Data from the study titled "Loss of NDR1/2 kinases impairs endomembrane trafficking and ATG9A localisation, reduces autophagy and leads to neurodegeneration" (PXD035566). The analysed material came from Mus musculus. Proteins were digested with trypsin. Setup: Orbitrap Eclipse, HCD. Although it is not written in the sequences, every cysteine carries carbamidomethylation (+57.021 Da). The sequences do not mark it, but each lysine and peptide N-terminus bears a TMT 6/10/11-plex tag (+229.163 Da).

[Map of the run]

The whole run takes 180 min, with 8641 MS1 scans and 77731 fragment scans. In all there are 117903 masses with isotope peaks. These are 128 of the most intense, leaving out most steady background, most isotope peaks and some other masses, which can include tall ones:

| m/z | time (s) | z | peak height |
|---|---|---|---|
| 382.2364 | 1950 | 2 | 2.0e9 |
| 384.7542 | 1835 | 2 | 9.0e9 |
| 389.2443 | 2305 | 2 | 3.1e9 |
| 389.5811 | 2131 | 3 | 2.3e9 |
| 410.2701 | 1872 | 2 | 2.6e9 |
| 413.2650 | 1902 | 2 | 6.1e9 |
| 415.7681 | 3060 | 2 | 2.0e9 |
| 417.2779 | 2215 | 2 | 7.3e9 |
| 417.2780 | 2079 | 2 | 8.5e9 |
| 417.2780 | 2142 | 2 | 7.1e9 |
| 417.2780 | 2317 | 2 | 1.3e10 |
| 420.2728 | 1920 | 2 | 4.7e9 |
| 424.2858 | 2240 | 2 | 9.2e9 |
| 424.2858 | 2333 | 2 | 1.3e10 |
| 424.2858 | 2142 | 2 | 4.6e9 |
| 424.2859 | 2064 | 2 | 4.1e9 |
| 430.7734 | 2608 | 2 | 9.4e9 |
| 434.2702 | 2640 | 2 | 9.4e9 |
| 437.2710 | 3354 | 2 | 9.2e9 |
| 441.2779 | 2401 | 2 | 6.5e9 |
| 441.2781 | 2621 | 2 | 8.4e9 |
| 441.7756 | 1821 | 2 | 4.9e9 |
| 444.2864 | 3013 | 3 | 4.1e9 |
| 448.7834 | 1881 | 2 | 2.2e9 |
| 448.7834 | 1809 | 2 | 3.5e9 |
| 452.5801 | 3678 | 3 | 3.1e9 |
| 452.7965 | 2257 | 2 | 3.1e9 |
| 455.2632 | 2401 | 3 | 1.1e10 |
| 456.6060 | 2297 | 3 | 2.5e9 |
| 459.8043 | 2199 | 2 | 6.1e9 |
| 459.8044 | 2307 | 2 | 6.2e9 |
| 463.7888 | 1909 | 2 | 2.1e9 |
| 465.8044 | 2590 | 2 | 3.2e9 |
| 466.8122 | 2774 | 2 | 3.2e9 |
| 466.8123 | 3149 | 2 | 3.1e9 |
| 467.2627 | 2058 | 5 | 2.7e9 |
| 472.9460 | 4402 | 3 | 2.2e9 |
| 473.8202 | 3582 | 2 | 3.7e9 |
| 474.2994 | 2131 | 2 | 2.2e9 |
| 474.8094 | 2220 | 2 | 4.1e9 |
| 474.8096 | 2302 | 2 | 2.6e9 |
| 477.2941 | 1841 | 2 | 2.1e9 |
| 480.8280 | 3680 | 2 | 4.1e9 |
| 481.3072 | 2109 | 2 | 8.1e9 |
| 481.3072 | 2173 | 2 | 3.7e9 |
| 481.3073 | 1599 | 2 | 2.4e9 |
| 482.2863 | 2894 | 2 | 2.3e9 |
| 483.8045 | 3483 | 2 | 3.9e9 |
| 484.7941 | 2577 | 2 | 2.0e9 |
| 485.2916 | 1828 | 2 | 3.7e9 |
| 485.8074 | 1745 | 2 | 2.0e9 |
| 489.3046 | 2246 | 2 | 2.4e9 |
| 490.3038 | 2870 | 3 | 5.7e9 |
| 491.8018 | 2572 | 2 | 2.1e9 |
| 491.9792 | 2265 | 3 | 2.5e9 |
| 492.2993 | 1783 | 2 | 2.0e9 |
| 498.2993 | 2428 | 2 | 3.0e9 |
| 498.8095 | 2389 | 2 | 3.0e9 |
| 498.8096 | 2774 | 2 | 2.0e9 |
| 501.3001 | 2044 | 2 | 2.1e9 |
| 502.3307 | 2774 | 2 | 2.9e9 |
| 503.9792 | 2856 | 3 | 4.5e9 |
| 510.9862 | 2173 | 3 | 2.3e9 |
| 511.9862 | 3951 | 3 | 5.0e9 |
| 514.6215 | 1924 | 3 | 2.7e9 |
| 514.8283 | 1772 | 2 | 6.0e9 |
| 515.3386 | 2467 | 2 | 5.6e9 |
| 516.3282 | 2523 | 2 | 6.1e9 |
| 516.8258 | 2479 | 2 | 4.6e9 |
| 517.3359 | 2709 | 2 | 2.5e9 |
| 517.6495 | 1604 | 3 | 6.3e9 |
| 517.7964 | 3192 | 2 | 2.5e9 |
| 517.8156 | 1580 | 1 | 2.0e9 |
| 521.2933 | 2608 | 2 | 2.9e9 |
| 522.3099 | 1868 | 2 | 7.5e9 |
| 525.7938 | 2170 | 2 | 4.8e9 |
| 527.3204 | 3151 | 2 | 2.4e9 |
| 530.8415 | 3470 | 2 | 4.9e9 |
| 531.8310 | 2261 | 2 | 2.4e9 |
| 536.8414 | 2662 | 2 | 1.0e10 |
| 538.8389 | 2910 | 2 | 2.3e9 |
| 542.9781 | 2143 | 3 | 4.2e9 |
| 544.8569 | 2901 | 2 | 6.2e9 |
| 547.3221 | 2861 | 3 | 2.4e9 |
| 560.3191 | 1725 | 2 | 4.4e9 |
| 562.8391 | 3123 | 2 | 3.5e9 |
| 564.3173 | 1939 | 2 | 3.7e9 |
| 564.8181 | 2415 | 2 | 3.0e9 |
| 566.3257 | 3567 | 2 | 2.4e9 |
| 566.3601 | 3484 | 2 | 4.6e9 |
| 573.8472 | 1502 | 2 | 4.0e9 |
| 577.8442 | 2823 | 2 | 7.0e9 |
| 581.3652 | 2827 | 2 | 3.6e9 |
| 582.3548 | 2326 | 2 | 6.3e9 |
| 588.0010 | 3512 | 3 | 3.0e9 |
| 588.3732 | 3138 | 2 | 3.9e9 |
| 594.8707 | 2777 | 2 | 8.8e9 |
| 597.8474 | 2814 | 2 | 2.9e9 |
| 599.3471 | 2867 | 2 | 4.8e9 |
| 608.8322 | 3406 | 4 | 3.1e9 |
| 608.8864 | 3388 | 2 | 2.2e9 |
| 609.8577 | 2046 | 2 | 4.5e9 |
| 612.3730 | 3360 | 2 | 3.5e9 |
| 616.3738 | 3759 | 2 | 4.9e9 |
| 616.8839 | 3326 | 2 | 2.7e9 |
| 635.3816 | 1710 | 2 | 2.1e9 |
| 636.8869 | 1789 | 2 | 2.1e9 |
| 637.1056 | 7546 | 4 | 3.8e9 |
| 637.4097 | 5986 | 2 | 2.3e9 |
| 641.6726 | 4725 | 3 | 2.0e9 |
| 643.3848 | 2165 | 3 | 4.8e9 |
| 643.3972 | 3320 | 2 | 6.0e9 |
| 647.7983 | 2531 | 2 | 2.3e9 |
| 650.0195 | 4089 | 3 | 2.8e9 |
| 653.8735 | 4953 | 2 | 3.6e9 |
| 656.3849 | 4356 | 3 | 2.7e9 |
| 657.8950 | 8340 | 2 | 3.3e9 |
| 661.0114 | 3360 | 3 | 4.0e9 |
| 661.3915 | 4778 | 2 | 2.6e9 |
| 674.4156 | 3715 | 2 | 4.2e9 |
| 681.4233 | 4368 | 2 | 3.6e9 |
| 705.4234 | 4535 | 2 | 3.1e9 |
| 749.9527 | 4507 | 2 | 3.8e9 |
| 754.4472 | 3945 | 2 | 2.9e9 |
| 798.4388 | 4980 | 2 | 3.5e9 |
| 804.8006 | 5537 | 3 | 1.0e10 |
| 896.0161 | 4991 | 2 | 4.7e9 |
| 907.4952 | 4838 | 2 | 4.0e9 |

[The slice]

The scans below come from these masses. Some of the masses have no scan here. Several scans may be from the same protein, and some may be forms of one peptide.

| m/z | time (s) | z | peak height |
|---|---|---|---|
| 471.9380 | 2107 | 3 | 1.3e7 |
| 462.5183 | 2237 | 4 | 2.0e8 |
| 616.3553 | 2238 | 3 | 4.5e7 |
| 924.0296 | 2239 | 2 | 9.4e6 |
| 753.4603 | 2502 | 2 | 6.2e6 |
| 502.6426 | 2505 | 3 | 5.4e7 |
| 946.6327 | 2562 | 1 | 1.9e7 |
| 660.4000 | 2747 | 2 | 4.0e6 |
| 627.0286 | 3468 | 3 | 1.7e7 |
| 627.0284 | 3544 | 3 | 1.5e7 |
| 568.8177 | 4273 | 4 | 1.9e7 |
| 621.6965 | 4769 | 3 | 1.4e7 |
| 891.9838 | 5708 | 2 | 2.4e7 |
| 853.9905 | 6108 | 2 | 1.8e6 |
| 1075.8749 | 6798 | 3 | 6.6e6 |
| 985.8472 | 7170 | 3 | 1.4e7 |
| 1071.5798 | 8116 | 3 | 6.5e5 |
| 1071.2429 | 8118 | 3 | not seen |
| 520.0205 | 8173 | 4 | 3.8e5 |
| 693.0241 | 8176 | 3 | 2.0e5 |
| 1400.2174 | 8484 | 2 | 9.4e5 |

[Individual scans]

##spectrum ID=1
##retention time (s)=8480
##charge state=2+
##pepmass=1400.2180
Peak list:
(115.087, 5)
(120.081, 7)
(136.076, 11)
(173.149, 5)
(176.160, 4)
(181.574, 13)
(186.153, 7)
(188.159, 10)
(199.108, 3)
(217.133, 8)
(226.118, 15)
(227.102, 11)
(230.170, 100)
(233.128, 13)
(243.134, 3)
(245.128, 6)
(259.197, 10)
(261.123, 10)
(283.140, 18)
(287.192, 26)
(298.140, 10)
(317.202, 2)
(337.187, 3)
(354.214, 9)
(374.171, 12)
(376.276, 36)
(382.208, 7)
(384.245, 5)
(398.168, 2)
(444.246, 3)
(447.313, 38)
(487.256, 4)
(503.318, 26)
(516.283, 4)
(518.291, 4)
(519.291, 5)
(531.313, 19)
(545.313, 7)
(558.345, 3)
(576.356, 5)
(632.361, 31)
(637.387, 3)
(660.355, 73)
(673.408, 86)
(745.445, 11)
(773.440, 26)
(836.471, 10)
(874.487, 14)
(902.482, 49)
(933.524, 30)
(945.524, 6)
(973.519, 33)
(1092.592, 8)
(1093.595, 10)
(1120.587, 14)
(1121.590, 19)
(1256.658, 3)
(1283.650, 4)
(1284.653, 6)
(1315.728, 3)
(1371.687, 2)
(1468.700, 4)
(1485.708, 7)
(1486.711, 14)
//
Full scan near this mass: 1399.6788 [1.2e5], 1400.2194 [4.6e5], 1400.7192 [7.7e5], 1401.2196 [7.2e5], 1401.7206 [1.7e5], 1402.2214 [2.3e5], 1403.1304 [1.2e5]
Fragment annotation: 120.081 (imm F), 136.076 (imm Y), 199.108 (int PE-CO), 217.133 (int PF-CO), 226.118 (int PQ), 227.102 (int PE), 230.170 (whole tag), 233.128 (int PY-CO), 243.134 (int EL), 245.128 (int PF), 259.197 (a_1), 261.123 (int PY), 283.140 (int PQG), 287.192 (b_1), 298.140 (int PEA), 374.171 (int PFE), 376.276 (y_1), 382.208 (int PQGV), 384.245 (b_2), 398.168 (int FYS), 447.313 (y_2), 487.256 (int PFEL), 503.318 (a_3), 531.313 (b_3), 558.345 (y_3-H2O), 576.356 (y_3), 632.361 (a_4), 660.355 (b_4), 673.408 (y_4), 745.445 (a_5), 773.440 (b_5), 836.471 (y_5), 874.487 (a_6), 902.482 (b_6), 933.524 (y_6), 945.524 (a_7), 973.519 (b_7), 1092.592 (a_8), 1093.595 (a_8 iso1), 1120.587 (b_8), 1121.590 (b_8 iso1), 1283.650 (b_9), 1485.708 (b_11)
Suggested sequence: GPFELEAFYSDPQGVPYPEAK 0.99

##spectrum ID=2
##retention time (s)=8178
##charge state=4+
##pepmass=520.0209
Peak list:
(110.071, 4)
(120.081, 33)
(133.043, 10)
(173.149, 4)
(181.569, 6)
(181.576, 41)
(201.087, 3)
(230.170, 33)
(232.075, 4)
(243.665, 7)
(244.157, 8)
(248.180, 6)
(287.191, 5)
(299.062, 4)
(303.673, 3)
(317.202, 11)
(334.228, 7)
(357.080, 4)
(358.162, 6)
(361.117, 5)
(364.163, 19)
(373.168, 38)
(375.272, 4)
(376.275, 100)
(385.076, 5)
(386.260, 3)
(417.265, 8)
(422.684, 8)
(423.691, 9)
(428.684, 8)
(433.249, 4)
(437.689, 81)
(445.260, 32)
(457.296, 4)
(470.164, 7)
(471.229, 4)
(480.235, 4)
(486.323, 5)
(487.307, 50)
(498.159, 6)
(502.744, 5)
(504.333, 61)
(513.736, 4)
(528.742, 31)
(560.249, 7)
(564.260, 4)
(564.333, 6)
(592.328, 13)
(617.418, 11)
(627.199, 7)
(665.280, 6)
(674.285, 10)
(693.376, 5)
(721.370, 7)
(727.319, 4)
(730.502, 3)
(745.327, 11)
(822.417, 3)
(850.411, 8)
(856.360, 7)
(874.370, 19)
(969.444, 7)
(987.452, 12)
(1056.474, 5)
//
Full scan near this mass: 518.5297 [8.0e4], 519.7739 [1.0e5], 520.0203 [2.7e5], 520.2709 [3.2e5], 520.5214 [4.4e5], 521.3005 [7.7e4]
Fragment annotation: 120.081 (imm F), 133.043 (imm C(cam)), 201.087 (int AE), 230.170 (whole tag), 232.075 (int CA), 244.157 (y_2-NH3 2+), 317.202 (b_1), 361.117 (int CAE), 376.275 (y_1), 417.265 (a_2), 445.260 (b_2), 486.323 (y_2-H2O), 487.307 (y_2-NH3), 504.333 (y_2), 564.333 (a_3), 592.328 (b_3), 617.418 (y_3), 727.319 (b_4-H2O), 730.502 (y_4), 745.327 (b_4), 856.360 (b_5-H2O), 874.370 (b_5), 969.444 (b_6-H2O), 987.452 (b_6)
Suggested sequence: SQFEELCAELLQK with an aluminium ion in place of three protons (+23.958 Da) (unlocalised) 0.90

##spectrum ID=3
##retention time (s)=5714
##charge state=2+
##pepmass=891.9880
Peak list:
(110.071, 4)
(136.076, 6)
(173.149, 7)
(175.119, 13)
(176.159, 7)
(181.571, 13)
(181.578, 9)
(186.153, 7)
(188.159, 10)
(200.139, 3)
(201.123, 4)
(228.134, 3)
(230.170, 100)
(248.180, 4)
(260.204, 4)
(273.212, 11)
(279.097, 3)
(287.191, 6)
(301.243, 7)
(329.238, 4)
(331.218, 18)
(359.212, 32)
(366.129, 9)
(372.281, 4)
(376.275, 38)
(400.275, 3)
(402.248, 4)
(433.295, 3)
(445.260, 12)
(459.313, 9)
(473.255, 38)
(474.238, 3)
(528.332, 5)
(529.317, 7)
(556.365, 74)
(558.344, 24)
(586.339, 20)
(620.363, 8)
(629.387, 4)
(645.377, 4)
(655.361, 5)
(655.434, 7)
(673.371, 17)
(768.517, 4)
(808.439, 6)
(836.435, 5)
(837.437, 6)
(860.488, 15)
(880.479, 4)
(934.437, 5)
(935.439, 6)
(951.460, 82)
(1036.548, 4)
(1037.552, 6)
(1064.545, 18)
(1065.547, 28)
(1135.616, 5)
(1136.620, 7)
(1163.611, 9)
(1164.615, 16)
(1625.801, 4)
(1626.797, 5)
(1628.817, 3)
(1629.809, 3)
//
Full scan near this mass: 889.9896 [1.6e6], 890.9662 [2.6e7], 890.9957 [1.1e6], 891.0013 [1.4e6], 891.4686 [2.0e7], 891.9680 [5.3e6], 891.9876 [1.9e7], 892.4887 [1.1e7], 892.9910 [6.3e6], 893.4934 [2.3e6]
Fragment annotation: 136.076 (imm Y), 200.139 (int NL-CO), 201.123 (int LS), 228.134 (int NL), 230.170 (whole tag), 279.097 (int YD), 331.218 (a_1), 359.212 (b_1), 366.129 (int SYD), 376.275 (y_1), 445.260 (a_2), 459.313 (y_2-CH4SO), 473.255 (b_2), 556.365 (y_3-CH4SO), 558.344 (a_3), 586.339 (b_3), 620.363 (y_3), 645.377 (a_4), 655.361 (b_4-H2O), 655.434 (y_4-CH4SO), 673.371 (b_4), 768.517 (y_5-CH4SO), 808.439 (a_5), 836.435 (b_5), 934.437 (b_6-NH3), 951.460 (b_6), 1036.548 (a_7), 1064.545 (b_7), 1135.616 (a_8), 1163.611 (b_8)
Suggested sequence: ENLSYDLVPM(+15.99)K 0.99

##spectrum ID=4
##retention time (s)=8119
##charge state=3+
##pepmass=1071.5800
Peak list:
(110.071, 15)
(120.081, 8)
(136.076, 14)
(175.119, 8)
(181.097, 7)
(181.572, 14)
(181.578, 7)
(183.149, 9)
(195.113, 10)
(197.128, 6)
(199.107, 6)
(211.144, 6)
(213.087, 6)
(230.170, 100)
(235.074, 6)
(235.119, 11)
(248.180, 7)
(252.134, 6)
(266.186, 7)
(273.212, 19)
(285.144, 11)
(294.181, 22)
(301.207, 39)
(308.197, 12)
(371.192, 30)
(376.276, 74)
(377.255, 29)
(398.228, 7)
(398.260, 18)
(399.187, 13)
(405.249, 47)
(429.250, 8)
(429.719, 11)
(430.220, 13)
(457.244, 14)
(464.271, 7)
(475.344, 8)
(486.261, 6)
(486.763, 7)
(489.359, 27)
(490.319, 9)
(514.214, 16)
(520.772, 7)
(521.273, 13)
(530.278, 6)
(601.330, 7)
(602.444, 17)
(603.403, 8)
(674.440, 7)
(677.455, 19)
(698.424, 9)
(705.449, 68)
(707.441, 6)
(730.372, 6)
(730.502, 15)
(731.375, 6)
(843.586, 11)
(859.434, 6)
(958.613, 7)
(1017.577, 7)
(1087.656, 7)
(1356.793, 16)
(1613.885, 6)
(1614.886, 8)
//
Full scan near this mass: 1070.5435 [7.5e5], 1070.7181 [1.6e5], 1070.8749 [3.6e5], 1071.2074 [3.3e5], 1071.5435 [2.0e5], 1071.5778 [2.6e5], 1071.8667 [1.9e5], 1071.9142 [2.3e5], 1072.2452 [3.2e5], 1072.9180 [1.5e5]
Fragment annotation: 136.076 (imm Y), 230.170 (whole tag), 273.212 (a_1), 294.181 (int PPV), 301.207 (b_1), 308.197 (int PPL), 371.192 (int TPTA), 376.276 (y_1), 398.260 (b_2), 399.187 (int PTAE), 405.249 (int PPPL), 457.244 (int PPVY), 489.359 (y_2), 514.214 (int PTAED), 602.444 (y_3), 677.455 (a_5), 705.449 (b_5), 730.502 (y_4), 843.586 (y_5), 958.613 (y_6), 1087.656 (y_7), 1356.793 (y_10)
Suggested sequence: APPPLPPVYSM(+15.99)ETETPTAEDIQLLK selected as M+1 0.80 / something unlisted 0.20

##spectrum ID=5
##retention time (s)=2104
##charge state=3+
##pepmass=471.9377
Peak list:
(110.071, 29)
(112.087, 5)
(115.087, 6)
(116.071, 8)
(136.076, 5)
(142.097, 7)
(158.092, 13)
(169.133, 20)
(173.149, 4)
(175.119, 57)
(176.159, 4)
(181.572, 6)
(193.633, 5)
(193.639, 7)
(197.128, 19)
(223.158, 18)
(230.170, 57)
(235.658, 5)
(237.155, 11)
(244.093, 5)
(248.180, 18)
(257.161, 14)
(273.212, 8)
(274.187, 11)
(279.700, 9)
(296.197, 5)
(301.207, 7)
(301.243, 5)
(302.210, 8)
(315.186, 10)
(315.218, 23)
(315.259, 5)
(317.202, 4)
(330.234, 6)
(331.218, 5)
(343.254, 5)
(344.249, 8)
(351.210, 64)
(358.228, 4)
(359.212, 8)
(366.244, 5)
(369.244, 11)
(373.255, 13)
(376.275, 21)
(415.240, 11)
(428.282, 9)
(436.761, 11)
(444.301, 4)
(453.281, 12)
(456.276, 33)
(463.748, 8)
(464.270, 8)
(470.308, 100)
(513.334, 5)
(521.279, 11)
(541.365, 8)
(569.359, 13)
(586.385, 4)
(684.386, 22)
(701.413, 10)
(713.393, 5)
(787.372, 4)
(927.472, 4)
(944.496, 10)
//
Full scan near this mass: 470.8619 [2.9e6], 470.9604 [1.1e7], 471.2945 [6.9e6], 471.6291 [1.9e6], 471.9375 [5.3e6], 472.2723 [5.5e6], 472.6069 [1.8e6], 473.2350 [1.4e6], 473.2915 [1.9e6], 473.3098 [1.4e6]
Fragment annotation: 112.087 (imm R-NH3), 158.092 (y_1-NH3), 169.133 (int PV-CO), 175.119 (y_1), 193.639 (b_1 2+), 197.128 (int PV), 230.170 (whole tag), 235.658 (y_4 2+), 237.155 (b_2 2+), 244.093 (int DQ), 257.161 (y_2-NH3), 274.187 (y_2), 296.197 (int PVV), 351.210 (b_4 2+), 373.255 (y_3), 415.240 (b_5 2+), 453.281 (y_4-NH3), 456.276 (b_2-NH3), 463.748 (b_6-H2O 2+), 470.308 (y_4), 521.279 (b_7 2+), 569.359 (b_3-NH3), 586.385 (b_3), 684.386 (b_4-NH3), 701.413 (b_4), 713.393 (y_6), 927.472 (b_6-NH3), 944.496 (b_6)
Suggested sequence: RSLDQDPVVR 0.99

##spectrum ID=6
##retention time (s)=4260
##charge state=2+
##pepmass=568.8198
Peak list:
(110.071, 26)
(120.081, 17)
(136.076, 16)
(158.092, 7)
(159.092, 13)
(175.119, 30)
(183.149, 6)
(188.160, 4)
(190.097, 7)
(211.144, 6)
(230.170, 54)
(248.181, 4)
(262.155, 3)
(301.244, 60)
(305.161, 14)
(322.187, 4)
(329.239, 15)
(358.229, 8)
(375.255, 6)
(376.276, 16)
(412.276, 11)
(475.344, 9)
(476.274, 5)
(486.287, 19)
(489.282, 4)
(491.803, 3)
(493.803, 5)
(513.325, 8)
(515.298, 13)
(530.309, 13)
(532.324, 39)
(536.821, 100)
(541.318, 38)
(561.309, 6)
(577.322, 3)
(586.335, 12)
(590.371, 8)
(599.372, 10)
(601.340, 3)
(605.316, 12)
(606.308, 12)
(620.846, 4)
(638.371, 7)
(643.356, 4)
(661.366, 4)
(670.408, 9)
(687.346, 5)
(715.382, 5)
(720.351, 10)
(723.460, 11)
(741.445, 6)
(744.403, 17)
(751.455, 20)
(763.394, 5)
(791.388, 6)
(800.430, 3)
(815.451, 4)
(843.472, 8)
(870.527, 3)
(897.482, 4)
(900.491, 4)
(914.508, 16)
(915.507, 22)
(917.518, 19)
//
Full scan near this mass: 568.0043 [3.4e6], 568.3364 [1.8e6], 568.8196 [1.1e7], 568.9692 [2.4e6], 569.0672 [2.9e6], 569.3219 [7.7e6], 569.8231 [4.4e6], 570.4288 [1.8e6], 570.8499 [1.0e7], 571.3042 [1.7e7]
Fragment annotation: 120.081 (imm F), 158.092 (y_1-NH3), 175.119 (y_1), 230.170 (whole tag), 301.244 (a_1), 305.161 (y_2-NH3), 322.187 (y_2), 329.239 (b_1), 412.276 (b_2-CH4SO), 476.274 (b_2), 515.298 (y_4-NH3), 532.324 (y_4), 536.821 (p-CH4SO 2+), 541.318 (b_3-CH4SO), 577.322 (a_3), 605.316 (b_3), 638.371 (b_4-CH4SO), 643.356 (y_5-H2O), 661.366 (y_5), 744.403 (y_6-CH4SO), 751.455 (b_5-CH4SO), 815.451 (b_5)
Suggested sequence: VM(+15.99)EPLFR 0.99
Another precursor seems to contribute: FNDNAWHDVK [z=3] - 376.276 (y_1), 475.344 (y_2), 590.371 (y_3), 606.308 (b_3), 720.351 (b_4), 791.388 (b_5)

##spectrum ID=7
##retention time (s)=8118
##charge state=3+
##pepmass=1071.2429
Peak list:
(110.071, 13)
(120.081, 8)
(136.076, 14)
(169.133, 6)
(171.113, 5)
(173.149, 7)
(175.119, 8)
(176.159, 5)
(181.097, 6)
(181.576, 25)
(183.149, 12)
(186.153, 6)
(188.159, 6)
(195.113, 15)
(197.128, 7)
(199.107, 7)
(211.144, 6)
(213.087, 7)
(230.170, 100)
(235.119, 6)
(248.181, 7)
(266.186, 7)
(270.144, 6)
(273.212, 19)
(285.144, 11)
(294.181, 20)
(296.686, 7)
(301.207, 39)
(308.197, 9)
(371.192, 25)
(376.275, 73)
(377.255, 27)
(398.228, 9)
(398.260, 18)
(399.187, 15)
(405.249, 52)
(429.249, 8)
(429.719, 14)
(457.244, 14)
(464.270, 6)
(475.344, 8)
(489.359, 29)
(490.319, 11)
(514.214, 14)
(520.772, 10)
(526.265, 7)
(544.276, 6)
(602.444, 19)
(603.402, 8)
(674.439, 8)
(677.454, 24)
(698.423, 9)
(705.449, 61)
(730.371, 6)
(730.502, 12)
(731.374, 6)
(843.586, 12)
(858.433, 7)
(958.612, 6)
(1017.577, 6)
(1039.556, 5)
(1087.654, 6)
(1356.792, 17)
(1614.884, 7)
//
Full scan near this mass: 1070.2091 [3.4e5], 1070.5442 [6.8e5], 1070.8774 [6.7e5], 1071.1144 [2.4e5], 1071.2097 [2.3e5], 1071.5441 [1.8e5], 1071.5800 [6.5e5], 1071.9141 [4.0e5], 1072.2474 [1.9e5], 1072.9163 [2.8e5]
Fragment annotation: 136.076 (imm Y), 230.170 (whole tag), 270.144 (int PTA), 273.212 (a_1), 294.181 (int PPV), 301.207 (b_1), 308.197 (int PPL), 371.192 (int TPTA), 376.275 (y_1), 398.260 (b_2), 399.187 (int PTAE), 405.249 (int PPPL), 457.244 (int PPVY), 489.359 (y_2), 514.214 (int PTAED), 544.276 (int PPVYS), 602.444 (y_3), 677.454 (a_5), 705.449 (b_5), 730.502 (y_4), 843.586 (y_5), 958.612 (y_6), 1087.654 (y_7), 1356.792 (y_10)
Suggested sequence: APPPLPPVYSM(+15.99)ETETPTAEDIQLLK 0.90

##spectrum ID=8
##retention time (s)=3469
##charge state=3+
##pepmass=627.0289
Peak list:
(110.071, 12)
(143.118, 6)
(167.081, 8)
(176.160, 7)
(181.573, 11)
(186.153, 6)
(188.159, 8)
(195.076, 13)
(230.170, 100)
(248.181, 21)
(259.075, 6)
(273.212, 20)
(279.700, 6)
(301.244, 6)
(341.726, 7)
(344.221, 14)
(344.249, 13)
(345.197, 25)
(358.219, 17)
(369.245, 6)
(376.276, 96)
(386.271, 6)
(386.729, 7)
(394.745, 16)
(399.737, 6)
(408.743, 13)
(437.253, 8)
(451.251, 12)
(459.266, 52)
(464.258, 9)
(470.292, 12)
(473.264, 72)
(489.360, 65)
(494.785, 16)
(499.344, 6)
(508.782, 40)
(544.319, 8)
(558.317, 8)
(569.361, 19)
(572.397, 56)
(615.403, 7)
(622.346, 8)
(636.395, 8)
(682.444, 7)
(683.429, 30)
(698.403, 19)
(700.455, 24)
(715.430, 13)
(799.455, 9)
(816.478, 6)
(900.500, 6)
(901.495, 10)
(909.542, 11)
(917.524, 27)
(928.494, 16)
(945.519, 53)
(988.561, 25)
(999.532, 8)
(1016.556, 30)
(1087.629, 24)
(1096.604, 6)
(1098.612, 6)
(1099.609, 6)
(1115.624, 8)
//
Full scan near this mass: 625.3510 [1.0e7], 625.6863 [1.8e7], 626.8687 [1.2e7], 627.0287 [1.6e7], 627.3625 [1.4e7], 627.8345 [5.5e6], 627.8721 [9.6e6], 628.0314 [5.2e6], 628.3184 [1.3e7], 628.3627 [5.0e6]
Fragment annotation: 230.170 (whole tag), 358.219 (b_4 2+), 376.276 (y_1), 386.271 (b_1), 399.737 (b_5-H2O 2+), 408.743 (b_5 2+), 459.266 (y_6-NH3 2+), 464.258 (b_6-H2O 2+), 470.292 (b_2-NH3), 473.264 (b_6 2+), 489.360 (y_2), 508.782 (b_7 2+), 558.317 (b_8 2+), 569.361 (b_3-NH3), 572.397 (y_3-CH4SO), 622.346 (b_9 2+), 636.395 (y_3), 698.403 (b_4-NH3), 700.455 (y_4-CH4SO), 715.430 (b_4), 799.455 (b_5-NH3), 816.478 (b_5), 917.524 (y_6-NH3), 928.494 (b_6-NH3), 945.519 (b_6), 988.561 (a_7), 999.532 (b_7-NH3), 1016.556 (b_7), 1087.629 (a_8), 1115.624 (b_8)
Suggested sequence: RTVETEAVQM(+15.99)LK 0.99

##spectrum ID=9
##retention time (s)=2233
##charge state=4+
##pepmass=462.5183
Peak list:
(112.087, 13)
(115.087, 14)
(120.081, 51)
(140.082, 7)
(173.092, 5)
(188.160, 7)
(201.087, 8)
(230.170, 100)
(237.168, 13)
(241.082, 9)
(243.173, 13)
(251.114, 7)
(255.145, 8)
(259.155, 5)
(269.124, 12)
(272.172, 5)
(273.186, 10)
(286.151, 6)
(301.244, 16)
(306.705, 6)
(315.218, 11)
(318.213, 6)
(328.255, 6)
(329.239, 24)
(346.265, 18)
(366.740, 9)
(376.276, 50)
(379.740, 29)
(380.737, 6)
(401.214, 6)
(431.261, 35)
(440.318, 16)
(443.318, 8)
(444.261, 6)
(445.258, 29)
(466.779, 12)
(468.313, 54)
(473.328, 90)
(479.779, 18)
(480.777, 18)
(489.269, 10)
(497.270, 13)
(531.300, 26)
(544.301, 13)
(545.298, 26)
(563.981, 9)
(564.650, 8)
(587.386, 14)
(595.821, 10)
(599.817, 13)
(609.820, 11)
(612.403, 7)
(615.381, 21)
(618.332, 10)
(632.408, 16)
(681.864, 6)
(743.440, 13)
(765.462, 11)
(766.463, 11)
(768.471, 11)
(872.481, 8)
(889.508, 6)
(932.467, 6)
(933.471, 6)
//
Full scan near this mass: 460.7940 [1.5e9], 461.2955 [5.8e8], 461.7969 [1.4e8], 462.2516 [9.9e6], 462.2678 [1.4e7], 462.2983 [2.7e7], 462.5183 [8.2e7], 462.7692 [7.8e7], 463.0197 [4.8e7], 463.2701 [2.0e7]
Fragment annotation: 112.087 (imm R-NH3), 120.081 (imm F), 173.092 (int EA-CO), 201.087 (int EA), 230.170 (whole tag), 237.168 (y_2 2+), 243.173 (b_2 2+), 286.151 (int ER), 301.244 (a_1), 306.705 (y_3-NH3 2+), 315.218 (y_3 2+), 329.239 (b_1), 376.276 (y_1), 379.740 (y_4 2+), 380.737 (b_4 2+), 444.261 (y_5 2+), 445.258 (b_5 2+), 468.313 (b_2-NH3), 473.328 (y_2), 479.779 (y_6 2+), 480.777 (b_6 2+), 544.301 (y_7 2+), 545.298 (b_7 2+), 599.817 (y_8-NH3 2+), 609.820 (b_8 2+), 612.403 (y_3-NH3), 615.381 (b_3-NH3), 632.408 (b_3), 681.864 (y_9 2+), 743.440 (b_4-NH3), 872.481 (b_5-NH3), 889.508 (b_5)
Suggested sequence: VRFQEAEERPK 0.99

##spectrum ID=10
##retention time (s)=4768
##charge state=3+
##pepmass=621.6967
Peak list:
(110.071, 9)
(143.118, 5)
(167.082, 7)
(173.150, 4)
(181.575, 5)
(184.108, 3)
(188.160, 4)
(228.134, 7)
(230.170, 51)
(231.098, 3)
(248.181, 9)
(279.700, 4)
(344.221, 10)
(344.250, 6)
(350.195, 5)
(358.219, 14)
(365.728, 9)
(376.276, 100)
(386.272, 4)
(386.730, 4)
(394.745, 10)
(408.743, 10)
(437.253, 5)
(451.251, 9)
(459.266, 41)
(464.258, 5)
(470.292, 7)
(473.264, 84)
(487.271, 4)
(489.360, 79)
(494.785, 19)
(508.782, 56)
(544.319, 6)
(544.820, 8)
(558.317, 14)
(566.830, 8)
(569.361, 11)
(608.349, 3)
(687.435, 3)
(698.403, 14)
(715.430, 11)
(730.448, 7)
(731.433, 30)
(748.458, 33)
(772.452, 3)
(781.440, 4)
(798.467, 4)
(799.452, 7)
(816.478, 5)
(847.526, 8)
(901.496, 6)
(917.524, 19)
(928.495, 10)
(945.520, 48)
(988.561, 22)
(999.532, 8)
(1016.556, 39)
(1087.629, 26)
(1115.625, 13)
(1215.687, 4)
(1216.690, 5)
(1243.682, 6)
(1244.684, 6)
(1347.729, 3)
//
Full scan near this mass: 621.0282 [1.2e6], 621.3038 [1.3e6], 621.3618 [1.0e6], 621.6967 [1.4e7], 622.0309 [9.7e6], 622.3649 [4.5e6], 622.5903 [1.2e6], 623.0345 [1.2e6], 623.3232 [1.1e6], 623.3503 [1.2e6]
Relative to scan 8, the neutral mass is about 16.00 Da lighter. Recurring here: that scan's b_6, b_6 2+, b_7, b_7 2+, b_8, b_8 2+, y_1 and y_2.
Fragment annotation: 228.134 (int VQ), 230.170 (whole tag), 231.098 (int ET), 358.219 (b_4 2+), 376.276 (y_1), 386.272 (b_1), 408.743 (b_5 2+), 464.258 (b_6-H2O 2+), 470.292 (b_2-NH3), 473.264 (b_6 2+), 489.360 (y_2), 508.782 (b_7 2+), 558.317 (b_8 2+), 569.361 (b_3-NH3), 687.435 (a_4), 698.403 (b_4-NH3), 715.430 (b_4), 730.448 (y_4-H2O), 731.433 (y_4-NH3), 748.458 (y_4), 798.467 (b_5-H2O), 799.452 (b_5-NH3), 816.478 (b_5), 847.526 (y_5), 917.524 (a_6), 928.495 (b_6-NH3), 945.520 (b_6), 988.561 (a_7), 999.532 (b_7-NH3), 1016.556 (b_7), 1087.629 (a_8), 1115.625 (b_8), 1215.687 (a_9), 1216.690 (a_9 iso1), 1243.682 (b_9), 1244.684 (b_9 iso1)
Suggested sequence: RTVETEAVQMLK 0.99

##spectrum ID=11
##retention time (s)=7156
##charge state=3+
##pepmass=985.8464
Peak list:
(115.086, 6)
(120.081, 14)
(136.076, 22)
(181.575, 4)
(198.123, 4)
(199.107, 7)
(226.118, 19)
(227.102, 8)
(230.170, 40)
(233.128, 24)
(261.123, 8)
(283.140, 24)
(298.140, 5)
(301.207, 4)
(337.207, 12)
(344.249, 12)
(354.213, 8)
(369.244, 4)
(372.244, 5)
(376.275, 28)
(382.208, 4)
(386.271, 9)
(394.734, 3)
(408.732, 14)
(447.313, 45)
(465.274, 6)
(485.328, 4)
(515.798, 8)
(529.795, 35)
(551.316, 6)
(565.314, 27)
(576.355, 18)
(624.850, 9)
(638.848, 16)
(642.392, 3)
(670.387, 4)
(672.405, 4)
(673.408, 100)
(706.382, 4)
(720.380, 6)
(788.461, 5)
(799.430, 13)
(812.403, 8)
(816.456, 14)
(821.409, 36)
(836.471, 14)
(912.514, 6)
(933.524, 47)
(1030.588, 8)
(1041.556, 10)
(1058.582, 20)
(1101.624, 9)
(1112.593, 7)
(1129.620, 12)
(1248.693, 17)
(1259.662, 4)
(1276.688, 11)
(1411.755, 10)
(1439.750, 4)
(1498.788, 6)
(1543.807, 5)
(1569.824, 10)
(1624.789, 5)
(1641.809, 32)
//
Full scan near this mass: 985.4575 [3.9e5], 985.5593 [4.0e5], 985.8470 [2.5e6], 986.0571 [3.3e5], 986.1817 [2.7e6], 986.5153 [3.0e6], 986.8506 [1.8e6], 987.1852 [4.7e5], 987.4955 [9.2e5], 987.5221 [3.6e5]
Relative to scan 1, this peptide measures about 156.10 Da heavier. Shared peaks include scan 1's y_1, y_2, y_3, y_4, y_5 and y_6. Moved by the same mass: scan 1's b_4 to 816.456 (b_5 here), b_6 to 1058.582 (b_7 here), b_7 to 1129.620 (b_8 here), b_8 to 1276.688 (b_9 here), b_9 to 1439.750 (b_10 here).
Fragment annotation: 120.081 (imm F), 136.076 (imm Y), 198.123 (int PQ-CO), 199.107 (int PE-CO), 226.118 (int PQ), 227.102 (int PE), 230.170 (whole tag), 233.128 (int PY-CO), 261.123 (int PY), 283.140 (int PQG), 298.140 (int PEA), 337.207 (y_4 2+), 376.275 (y_1), 382.208 (int PQGV), 386.271 (b_1), 408.732 (b_5 2+), 447.313 (y_2), 465.274 (b_6 2+), 529.795 (b_7 2+), 565.314 (b_8 2+), 576.355 (y_3), 638.848 (b_9 2+), 670.387 (b_4-NH3), 673.408 (y_4), 720.380 (b_10 2+), 788.461 (a_5), 799.430 (b_5-NH3), 812.403 (b_12-H2O 2+), 816.456 (b_5), 821.409 (b_12 2+), 836.471 (y_5), 912.514 (b_6-NH3), 933.524 (y_6), 1030.588 (a_7), 1041.556 (b_7-NH3), 1058.582 (b_7), 1101.624 (a_8), 1112.593 (b_8-NH3), 1129.620 (b_8), 1248.693 (a_9), 1259.662 (b_9-NH3), 1276.688 (b_9), 1411.755 (a_10), 1439.750 (b_10), 1624.789 (b_12-NH3), 1641.809 (b_12)
Suggested sequence: RGPFELEAFYSDPQGVPYPEAK 0.99

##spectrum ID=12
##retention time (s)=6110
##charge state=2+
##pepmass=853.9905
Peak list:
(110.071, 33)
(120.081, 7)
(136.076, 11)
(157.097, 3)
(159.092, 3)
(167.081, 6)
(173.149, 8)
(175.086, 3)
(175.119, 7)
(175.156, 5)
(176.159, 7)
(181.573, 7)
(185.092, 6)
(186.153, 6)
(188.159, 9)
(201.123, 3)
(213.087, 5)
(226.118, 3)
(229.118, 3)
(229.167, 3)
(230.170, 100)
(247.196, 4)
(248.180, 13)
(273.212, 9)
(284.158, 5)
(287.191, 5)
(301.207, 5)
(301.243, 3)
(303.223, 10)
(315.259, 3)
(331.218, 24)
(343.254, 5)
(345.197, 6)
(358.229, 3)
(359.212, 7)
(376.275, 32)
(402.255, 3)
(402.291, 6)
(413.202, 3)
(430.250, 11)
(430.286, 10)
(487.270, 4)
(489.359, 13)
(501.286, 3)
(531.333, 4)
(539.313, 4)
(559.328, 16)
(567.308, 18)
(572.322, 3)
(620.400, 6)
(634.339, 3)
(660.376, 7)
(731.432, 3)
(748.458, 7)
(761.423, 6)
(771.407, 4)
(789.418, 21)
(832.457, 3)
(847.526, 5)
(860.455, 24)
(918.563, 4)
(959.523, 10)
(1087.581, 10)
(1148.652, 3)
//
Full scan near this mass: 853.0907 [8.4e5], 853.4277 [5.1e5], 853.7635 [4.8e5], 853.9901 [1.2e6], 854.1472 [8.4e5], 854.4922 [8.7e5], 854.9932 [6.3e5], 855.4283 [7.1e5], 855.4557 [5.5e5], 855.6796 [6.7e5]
Relative to scan 10, the neutral mass is about 156.10 Da lighter. Shared peaks include scan 10's y_1, y_2, y_4 and y_5. Shifted by that mass: scan 10's b_4 to 559.328 (b_3 here), b_5 to 660.376 (b_4 here), b_6 to 789.418 (b_5 here), b_7 to 860.455 (b_6 here), b_8 to 959.523 (b_7 here).
Fragment annotation: 230.170 (whole tag), 303.223 (a_1), 331.218 (b_1), 376.275 (y_1), 402.291 (a_2), 430.286 (b_2), 489.359 (y_2), 531.333 (a_3), 559.328 (b_3), 620.400 (y_3), 660.376 (b_4), 731.432 (y_4-NH3), 748.458 (y_4), 761.423 (a_5), 771.407 (b_5-H2O), 789.418 (b_5), 832.457 (a_6), 847.526 (y_5), 860.455 (b_6), 918.563 (y_6), 959.523 (b_7), 1087.581 (b_8), 1148.652 (y_8)
Suggested sequence: TVETEAVQMLK 0.99

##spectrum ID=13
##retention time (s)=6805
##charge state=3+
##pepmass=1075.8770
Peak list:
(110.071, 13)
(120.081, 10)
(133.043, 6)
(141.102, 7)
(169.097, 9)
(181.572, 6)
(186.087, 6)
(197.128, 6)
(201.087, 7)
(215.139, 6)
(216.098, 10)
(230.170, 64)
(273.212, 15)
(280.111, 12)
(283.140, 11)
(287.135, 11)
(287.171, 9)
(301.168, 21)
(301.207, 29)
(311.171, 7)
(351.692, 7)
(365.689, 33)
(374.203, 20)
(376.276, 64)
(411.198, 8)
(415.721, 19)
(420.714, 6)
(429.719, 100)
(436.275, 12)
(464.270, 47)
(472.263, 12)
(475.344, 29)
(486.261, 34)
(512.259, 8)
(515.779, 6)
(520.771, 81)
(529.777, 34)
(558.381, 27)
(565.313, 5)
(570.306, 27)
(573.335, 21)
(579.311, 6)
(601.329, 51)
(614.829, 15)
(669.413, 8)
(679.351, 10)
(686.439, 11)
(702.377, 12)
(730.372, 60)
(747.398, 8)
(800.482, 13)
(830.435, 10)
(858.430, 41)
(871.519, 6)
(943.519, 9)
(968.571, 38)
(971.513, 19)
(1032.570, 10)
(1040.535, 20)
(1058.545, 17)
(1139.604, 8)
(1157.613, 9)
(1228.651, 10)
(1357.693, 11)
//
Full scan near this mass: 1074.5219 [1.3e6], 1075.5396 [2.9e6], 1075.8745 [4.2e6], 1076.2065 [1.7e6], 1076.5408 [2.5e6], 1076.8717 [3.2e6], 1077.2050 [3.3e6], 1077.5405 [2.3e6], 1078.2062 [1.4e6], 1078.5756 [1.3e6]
Fragment annotation: no ion series assigned
Suggested sequence: unassigned
A peptide near this m/z would explain some peaks: AYHEQLSVAEITNACFEPANQM(+15.99)VK [z=3] - 376.276 (y_1), 464.270 (b_2), 475.344 (y_2), 601.329 (b_3), 730.372 (b_4), 858.430 (b_5), 971.513 (b_6), 1032.570 (y_7), 1058.545 (b_7), 1157.613 (b_8), 1228.651 (b_9), 1357.693 (b_10)

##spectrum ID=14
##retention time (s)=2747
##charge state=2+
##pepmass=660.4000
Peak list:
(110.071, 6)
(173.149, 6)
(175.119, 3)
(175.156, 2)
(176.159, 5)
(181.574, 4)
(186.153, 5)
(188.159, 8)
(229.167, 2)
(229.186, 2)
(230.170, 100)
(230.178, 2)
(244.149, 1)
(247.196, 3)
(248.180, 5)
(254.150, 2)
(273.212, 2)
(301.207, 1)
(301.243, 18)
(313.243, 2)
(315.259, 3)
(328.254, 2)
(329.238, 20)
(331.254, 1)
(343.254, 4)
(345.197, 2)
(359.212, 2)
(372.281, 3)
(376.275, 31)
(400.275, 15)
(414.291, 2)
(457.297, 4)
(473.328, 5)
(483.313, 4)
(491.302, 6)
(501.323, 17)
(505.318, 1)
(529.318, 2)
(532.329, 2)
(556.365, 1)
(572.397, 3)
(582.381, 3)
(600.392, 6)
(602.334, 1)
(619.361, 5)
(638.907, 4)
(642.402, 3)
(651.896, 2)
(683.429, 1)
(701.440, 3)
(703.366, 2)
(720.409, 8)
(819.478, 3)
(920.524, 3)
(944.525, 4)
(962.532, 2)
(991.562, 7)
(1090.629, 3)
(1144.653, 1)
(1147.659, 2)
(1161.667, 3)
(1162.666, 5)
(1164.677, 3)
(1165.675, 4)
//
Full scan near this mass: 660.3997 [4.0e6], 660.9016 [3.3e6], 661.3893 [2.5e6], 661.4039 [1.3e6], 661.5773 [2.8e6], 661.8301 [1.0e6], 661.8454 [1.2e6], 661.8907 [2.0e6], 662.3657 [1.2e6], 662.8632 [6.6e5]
Fragment annotation: 230.170 (whole tag), 301.243 (a_1), 329.238 (b_1), 372.281 (a_2), 376.275 (y_1), 400.275 (b_2), 473.328 (a_3), 483.313 (b_3-H2O), 491.302 (y_2), 501.323 (b_3), 572.397 (a_4), 582.381 (b_4-H2O), 600.392 (b_4), 602.334 (y_3-NH3), 619.361 (y_3), 683.429 (b_5-H2O), 701.440 (b_5), 720.409 (y_4), 819.478 (y_5), 920.524 (y_6), 944.525 (b_7), 991.562 (y_7)
Suggested sequence: VATVTQDK 0.99

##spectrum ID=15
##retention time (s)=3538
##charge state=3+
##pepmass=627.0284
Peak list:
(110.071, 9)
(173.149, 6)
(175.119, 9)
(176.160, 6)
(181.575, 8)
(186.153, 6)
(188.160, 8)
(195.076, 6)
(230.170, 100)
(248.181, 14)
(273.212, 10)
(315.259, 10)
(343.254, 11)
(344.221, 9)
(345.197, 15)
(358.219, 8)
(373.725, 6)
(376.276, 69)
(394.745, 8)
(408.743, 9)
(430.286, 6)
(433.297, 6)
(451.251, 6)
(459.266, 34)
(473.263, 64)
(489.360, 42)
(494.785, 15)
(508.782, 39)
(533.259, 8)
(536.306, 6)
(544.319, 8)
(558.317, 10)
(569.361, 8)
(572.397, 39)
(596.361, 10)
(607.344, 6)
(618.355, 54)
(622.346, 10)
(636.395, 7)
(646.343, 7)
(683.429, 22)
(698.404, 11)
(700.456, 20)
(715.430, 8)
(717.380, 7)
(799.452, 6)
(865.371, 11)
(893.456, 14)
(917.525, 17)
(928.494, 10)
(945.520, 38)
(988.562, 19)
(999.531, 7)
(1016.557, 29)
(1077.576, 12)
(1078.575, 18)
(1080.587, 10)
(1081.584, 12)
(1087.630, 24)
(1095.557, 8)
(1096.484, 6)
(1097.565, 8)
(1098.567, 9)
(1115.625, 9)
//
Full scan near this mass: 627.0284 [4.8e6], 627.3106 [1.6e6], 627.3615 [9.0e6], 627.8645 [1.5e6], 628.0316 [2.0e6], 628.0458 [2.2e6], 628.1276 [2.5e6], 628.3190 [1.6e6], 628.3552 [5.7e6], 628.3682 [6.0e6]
The same precursor as scan 8. The peaks in common include scan 8's b_7, b_7 2+, b_8, b_8 2+, b_9 2+, y_1, y_2 and y_3.
Fragment annotation: 230.170 (whole tag), 358.219 (b_4 2+), 376.276 (y_1), 408.743 (b_5 2+), 459.266 (y_6-NH3 2+), 473.263 (b_6 2+), 489.360 (y_2), 508.782 (b_7 2+), 558.317 (b_8 2+), 569.361 (b_3-NH3), 572.397 (y_3-CH4SO), 622.346 (b_9 2+), 636.395 (y_3), 698.404 (b_4-NH3), 700.456 (y_4-CH4SO), 715.430 (b_4), 799.452 (b_5-NH3), 917.525 (y_6-NH3), 928.494 (b_6-NH3), 945.520 (b_6), 988.562 (a_7), 999.531 (b_7-NH3), 1016.557 (b_7), 1087.630 (a_8), 1115.625 (b_8)
Suggested sequence: RTVETEAVQM(+15.99)LK 0.99

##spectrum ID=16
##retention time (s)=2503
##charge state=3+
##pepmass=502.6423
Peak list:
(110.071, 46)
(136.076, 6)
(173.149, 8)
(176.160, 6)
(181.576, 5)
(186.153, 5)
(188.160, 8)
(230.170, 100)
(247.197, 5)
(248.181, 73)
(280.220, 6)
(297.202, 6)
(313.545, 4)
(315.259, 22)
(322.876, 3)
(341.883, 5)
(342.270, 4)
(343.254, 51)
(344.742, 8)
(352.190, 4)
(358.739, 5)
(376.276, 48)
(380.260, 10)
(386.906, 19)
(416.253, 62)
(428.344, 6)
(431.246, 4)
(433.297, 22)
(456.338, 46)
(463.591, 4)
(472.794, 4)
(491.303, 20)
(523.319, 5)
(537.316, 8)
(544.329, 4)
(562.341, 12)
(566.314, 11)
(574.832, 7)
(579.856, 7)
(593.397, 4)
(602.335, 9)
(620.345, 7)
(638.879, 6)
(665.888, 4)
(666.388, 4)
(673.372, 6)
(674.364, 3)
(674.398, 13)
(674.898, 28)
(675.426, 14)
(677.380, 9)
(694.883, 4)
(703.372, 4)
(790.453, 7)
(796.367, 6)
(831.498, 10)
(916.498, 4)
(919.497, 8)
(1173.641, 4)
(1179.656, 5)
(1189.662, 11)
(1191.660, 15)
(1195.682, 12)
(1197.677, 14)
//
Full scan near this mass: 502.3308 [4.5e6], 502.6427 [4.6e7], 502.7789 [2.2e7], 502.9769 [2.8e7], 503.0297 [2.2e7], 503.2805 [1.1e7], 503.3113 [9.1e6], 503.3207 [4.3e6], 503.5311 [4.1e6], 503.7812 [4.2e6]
Fragment annotation: 230.170 (whole tag), 358.739 (b_2 2+), 376.276 (y_1), 416.253 (b_3 2+), 433.297 (y_2), 472.794 (b_4 2+), 537.316 (b_5 2+), 544.329 (y_3-H2O), 562.341 (y_3), 675.426 (y_4), 790.453 (y_5), 831.498 (b_3), 919.497 (y_6)
Suggested sequence: KEDLEGK 0.99

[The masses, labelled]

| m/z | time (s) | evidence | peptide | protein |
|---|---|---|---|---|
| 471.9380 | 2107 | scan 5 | RSLDQDPVVR | Hsph1 |
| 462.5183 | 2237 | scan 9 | VRFQEAEERPK | Hsph1 |
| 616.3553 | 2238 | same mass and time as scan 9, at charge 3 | VRFQEAEERPK | Hsph1 |
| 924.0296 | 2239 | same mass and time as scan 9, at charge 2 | VRFQEAEERPK | Hsph1 |
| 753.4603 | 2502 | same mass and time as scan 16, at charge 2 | KEDLEGK | Hsph1 |
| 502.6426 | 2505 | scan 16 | KEDLEGK | Hsph1 |
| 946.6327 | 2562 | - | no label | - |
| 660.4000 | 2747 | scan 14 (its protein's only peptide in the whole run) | VATVTQDK | Tmem132e (rests on one peptide) |
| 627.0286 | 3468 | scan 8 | RTVETEAVQM(+15.99)LK | Ppp2r5d |
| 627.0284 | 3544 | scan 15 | RTVETEAVQM(+15.99)LK | Ppp2r5d |
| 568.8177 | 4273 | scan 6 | VM(+15.99)EPLFR | Ppp2r5d |
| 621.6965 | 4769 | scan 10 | RTVETEAVQMLK | Ppp2r5d |
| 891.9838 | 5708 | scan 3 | ENLSYDLVPM(+15.99)K | Hsph1 |
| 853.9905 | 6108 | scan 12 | TVETEAVQMLK | Ppp2r5d |
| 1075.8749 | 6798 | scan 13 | no label | - |
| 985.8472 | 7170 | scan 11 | RGPFELEAFYSDPQGVPYPEAK | Hsph1 |
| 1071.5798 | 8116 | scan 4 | APPPLPPVYSM(+15.99)ETETPTAEDIQLLK selected as M+1 (uncertain) | Ppp2r5d, if the peptide is right |
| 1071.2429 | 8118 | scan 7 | APPPLPPVYSM(+15.99)ETETPTAEDIQLLK | Ppp2r5d |
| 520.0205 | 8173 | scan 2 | SQFEELCAELLQK + an aluminium ion in place of three protons (+23.958 Da) (site open) | Hsph1 |
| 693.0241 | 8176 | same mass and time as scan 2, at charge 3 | SQFEELCAELLQK with an aluminium ion in place of three protons (+23.958 Da) (unlocalised) | Hsph1 |
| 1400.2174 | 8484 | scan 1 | GPFELEAFYSDPQGVPYPEAK | Hsph1 |

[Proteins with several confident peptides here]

- Scans 1, 2, 3, 5, 9, 11 and 16: 7 peptides of Heat shock protein 105 kDa (Hsph1, Q61699). These scans cover residues 85-95, 304-316, 437-458, 705-715, 773-782 and 825-831 of its 858 residues.
- Scans 6, 7, 8, 10, 12 and 15: 4 peptides of Serine/threonine-protein phosphatase 2A 56 kDa regulatory subunit (Ppp2r5d, Q7TNL5). These scans cover residues 392-398 and 517-553 of its 595 residues. Scan 4 may belong here too.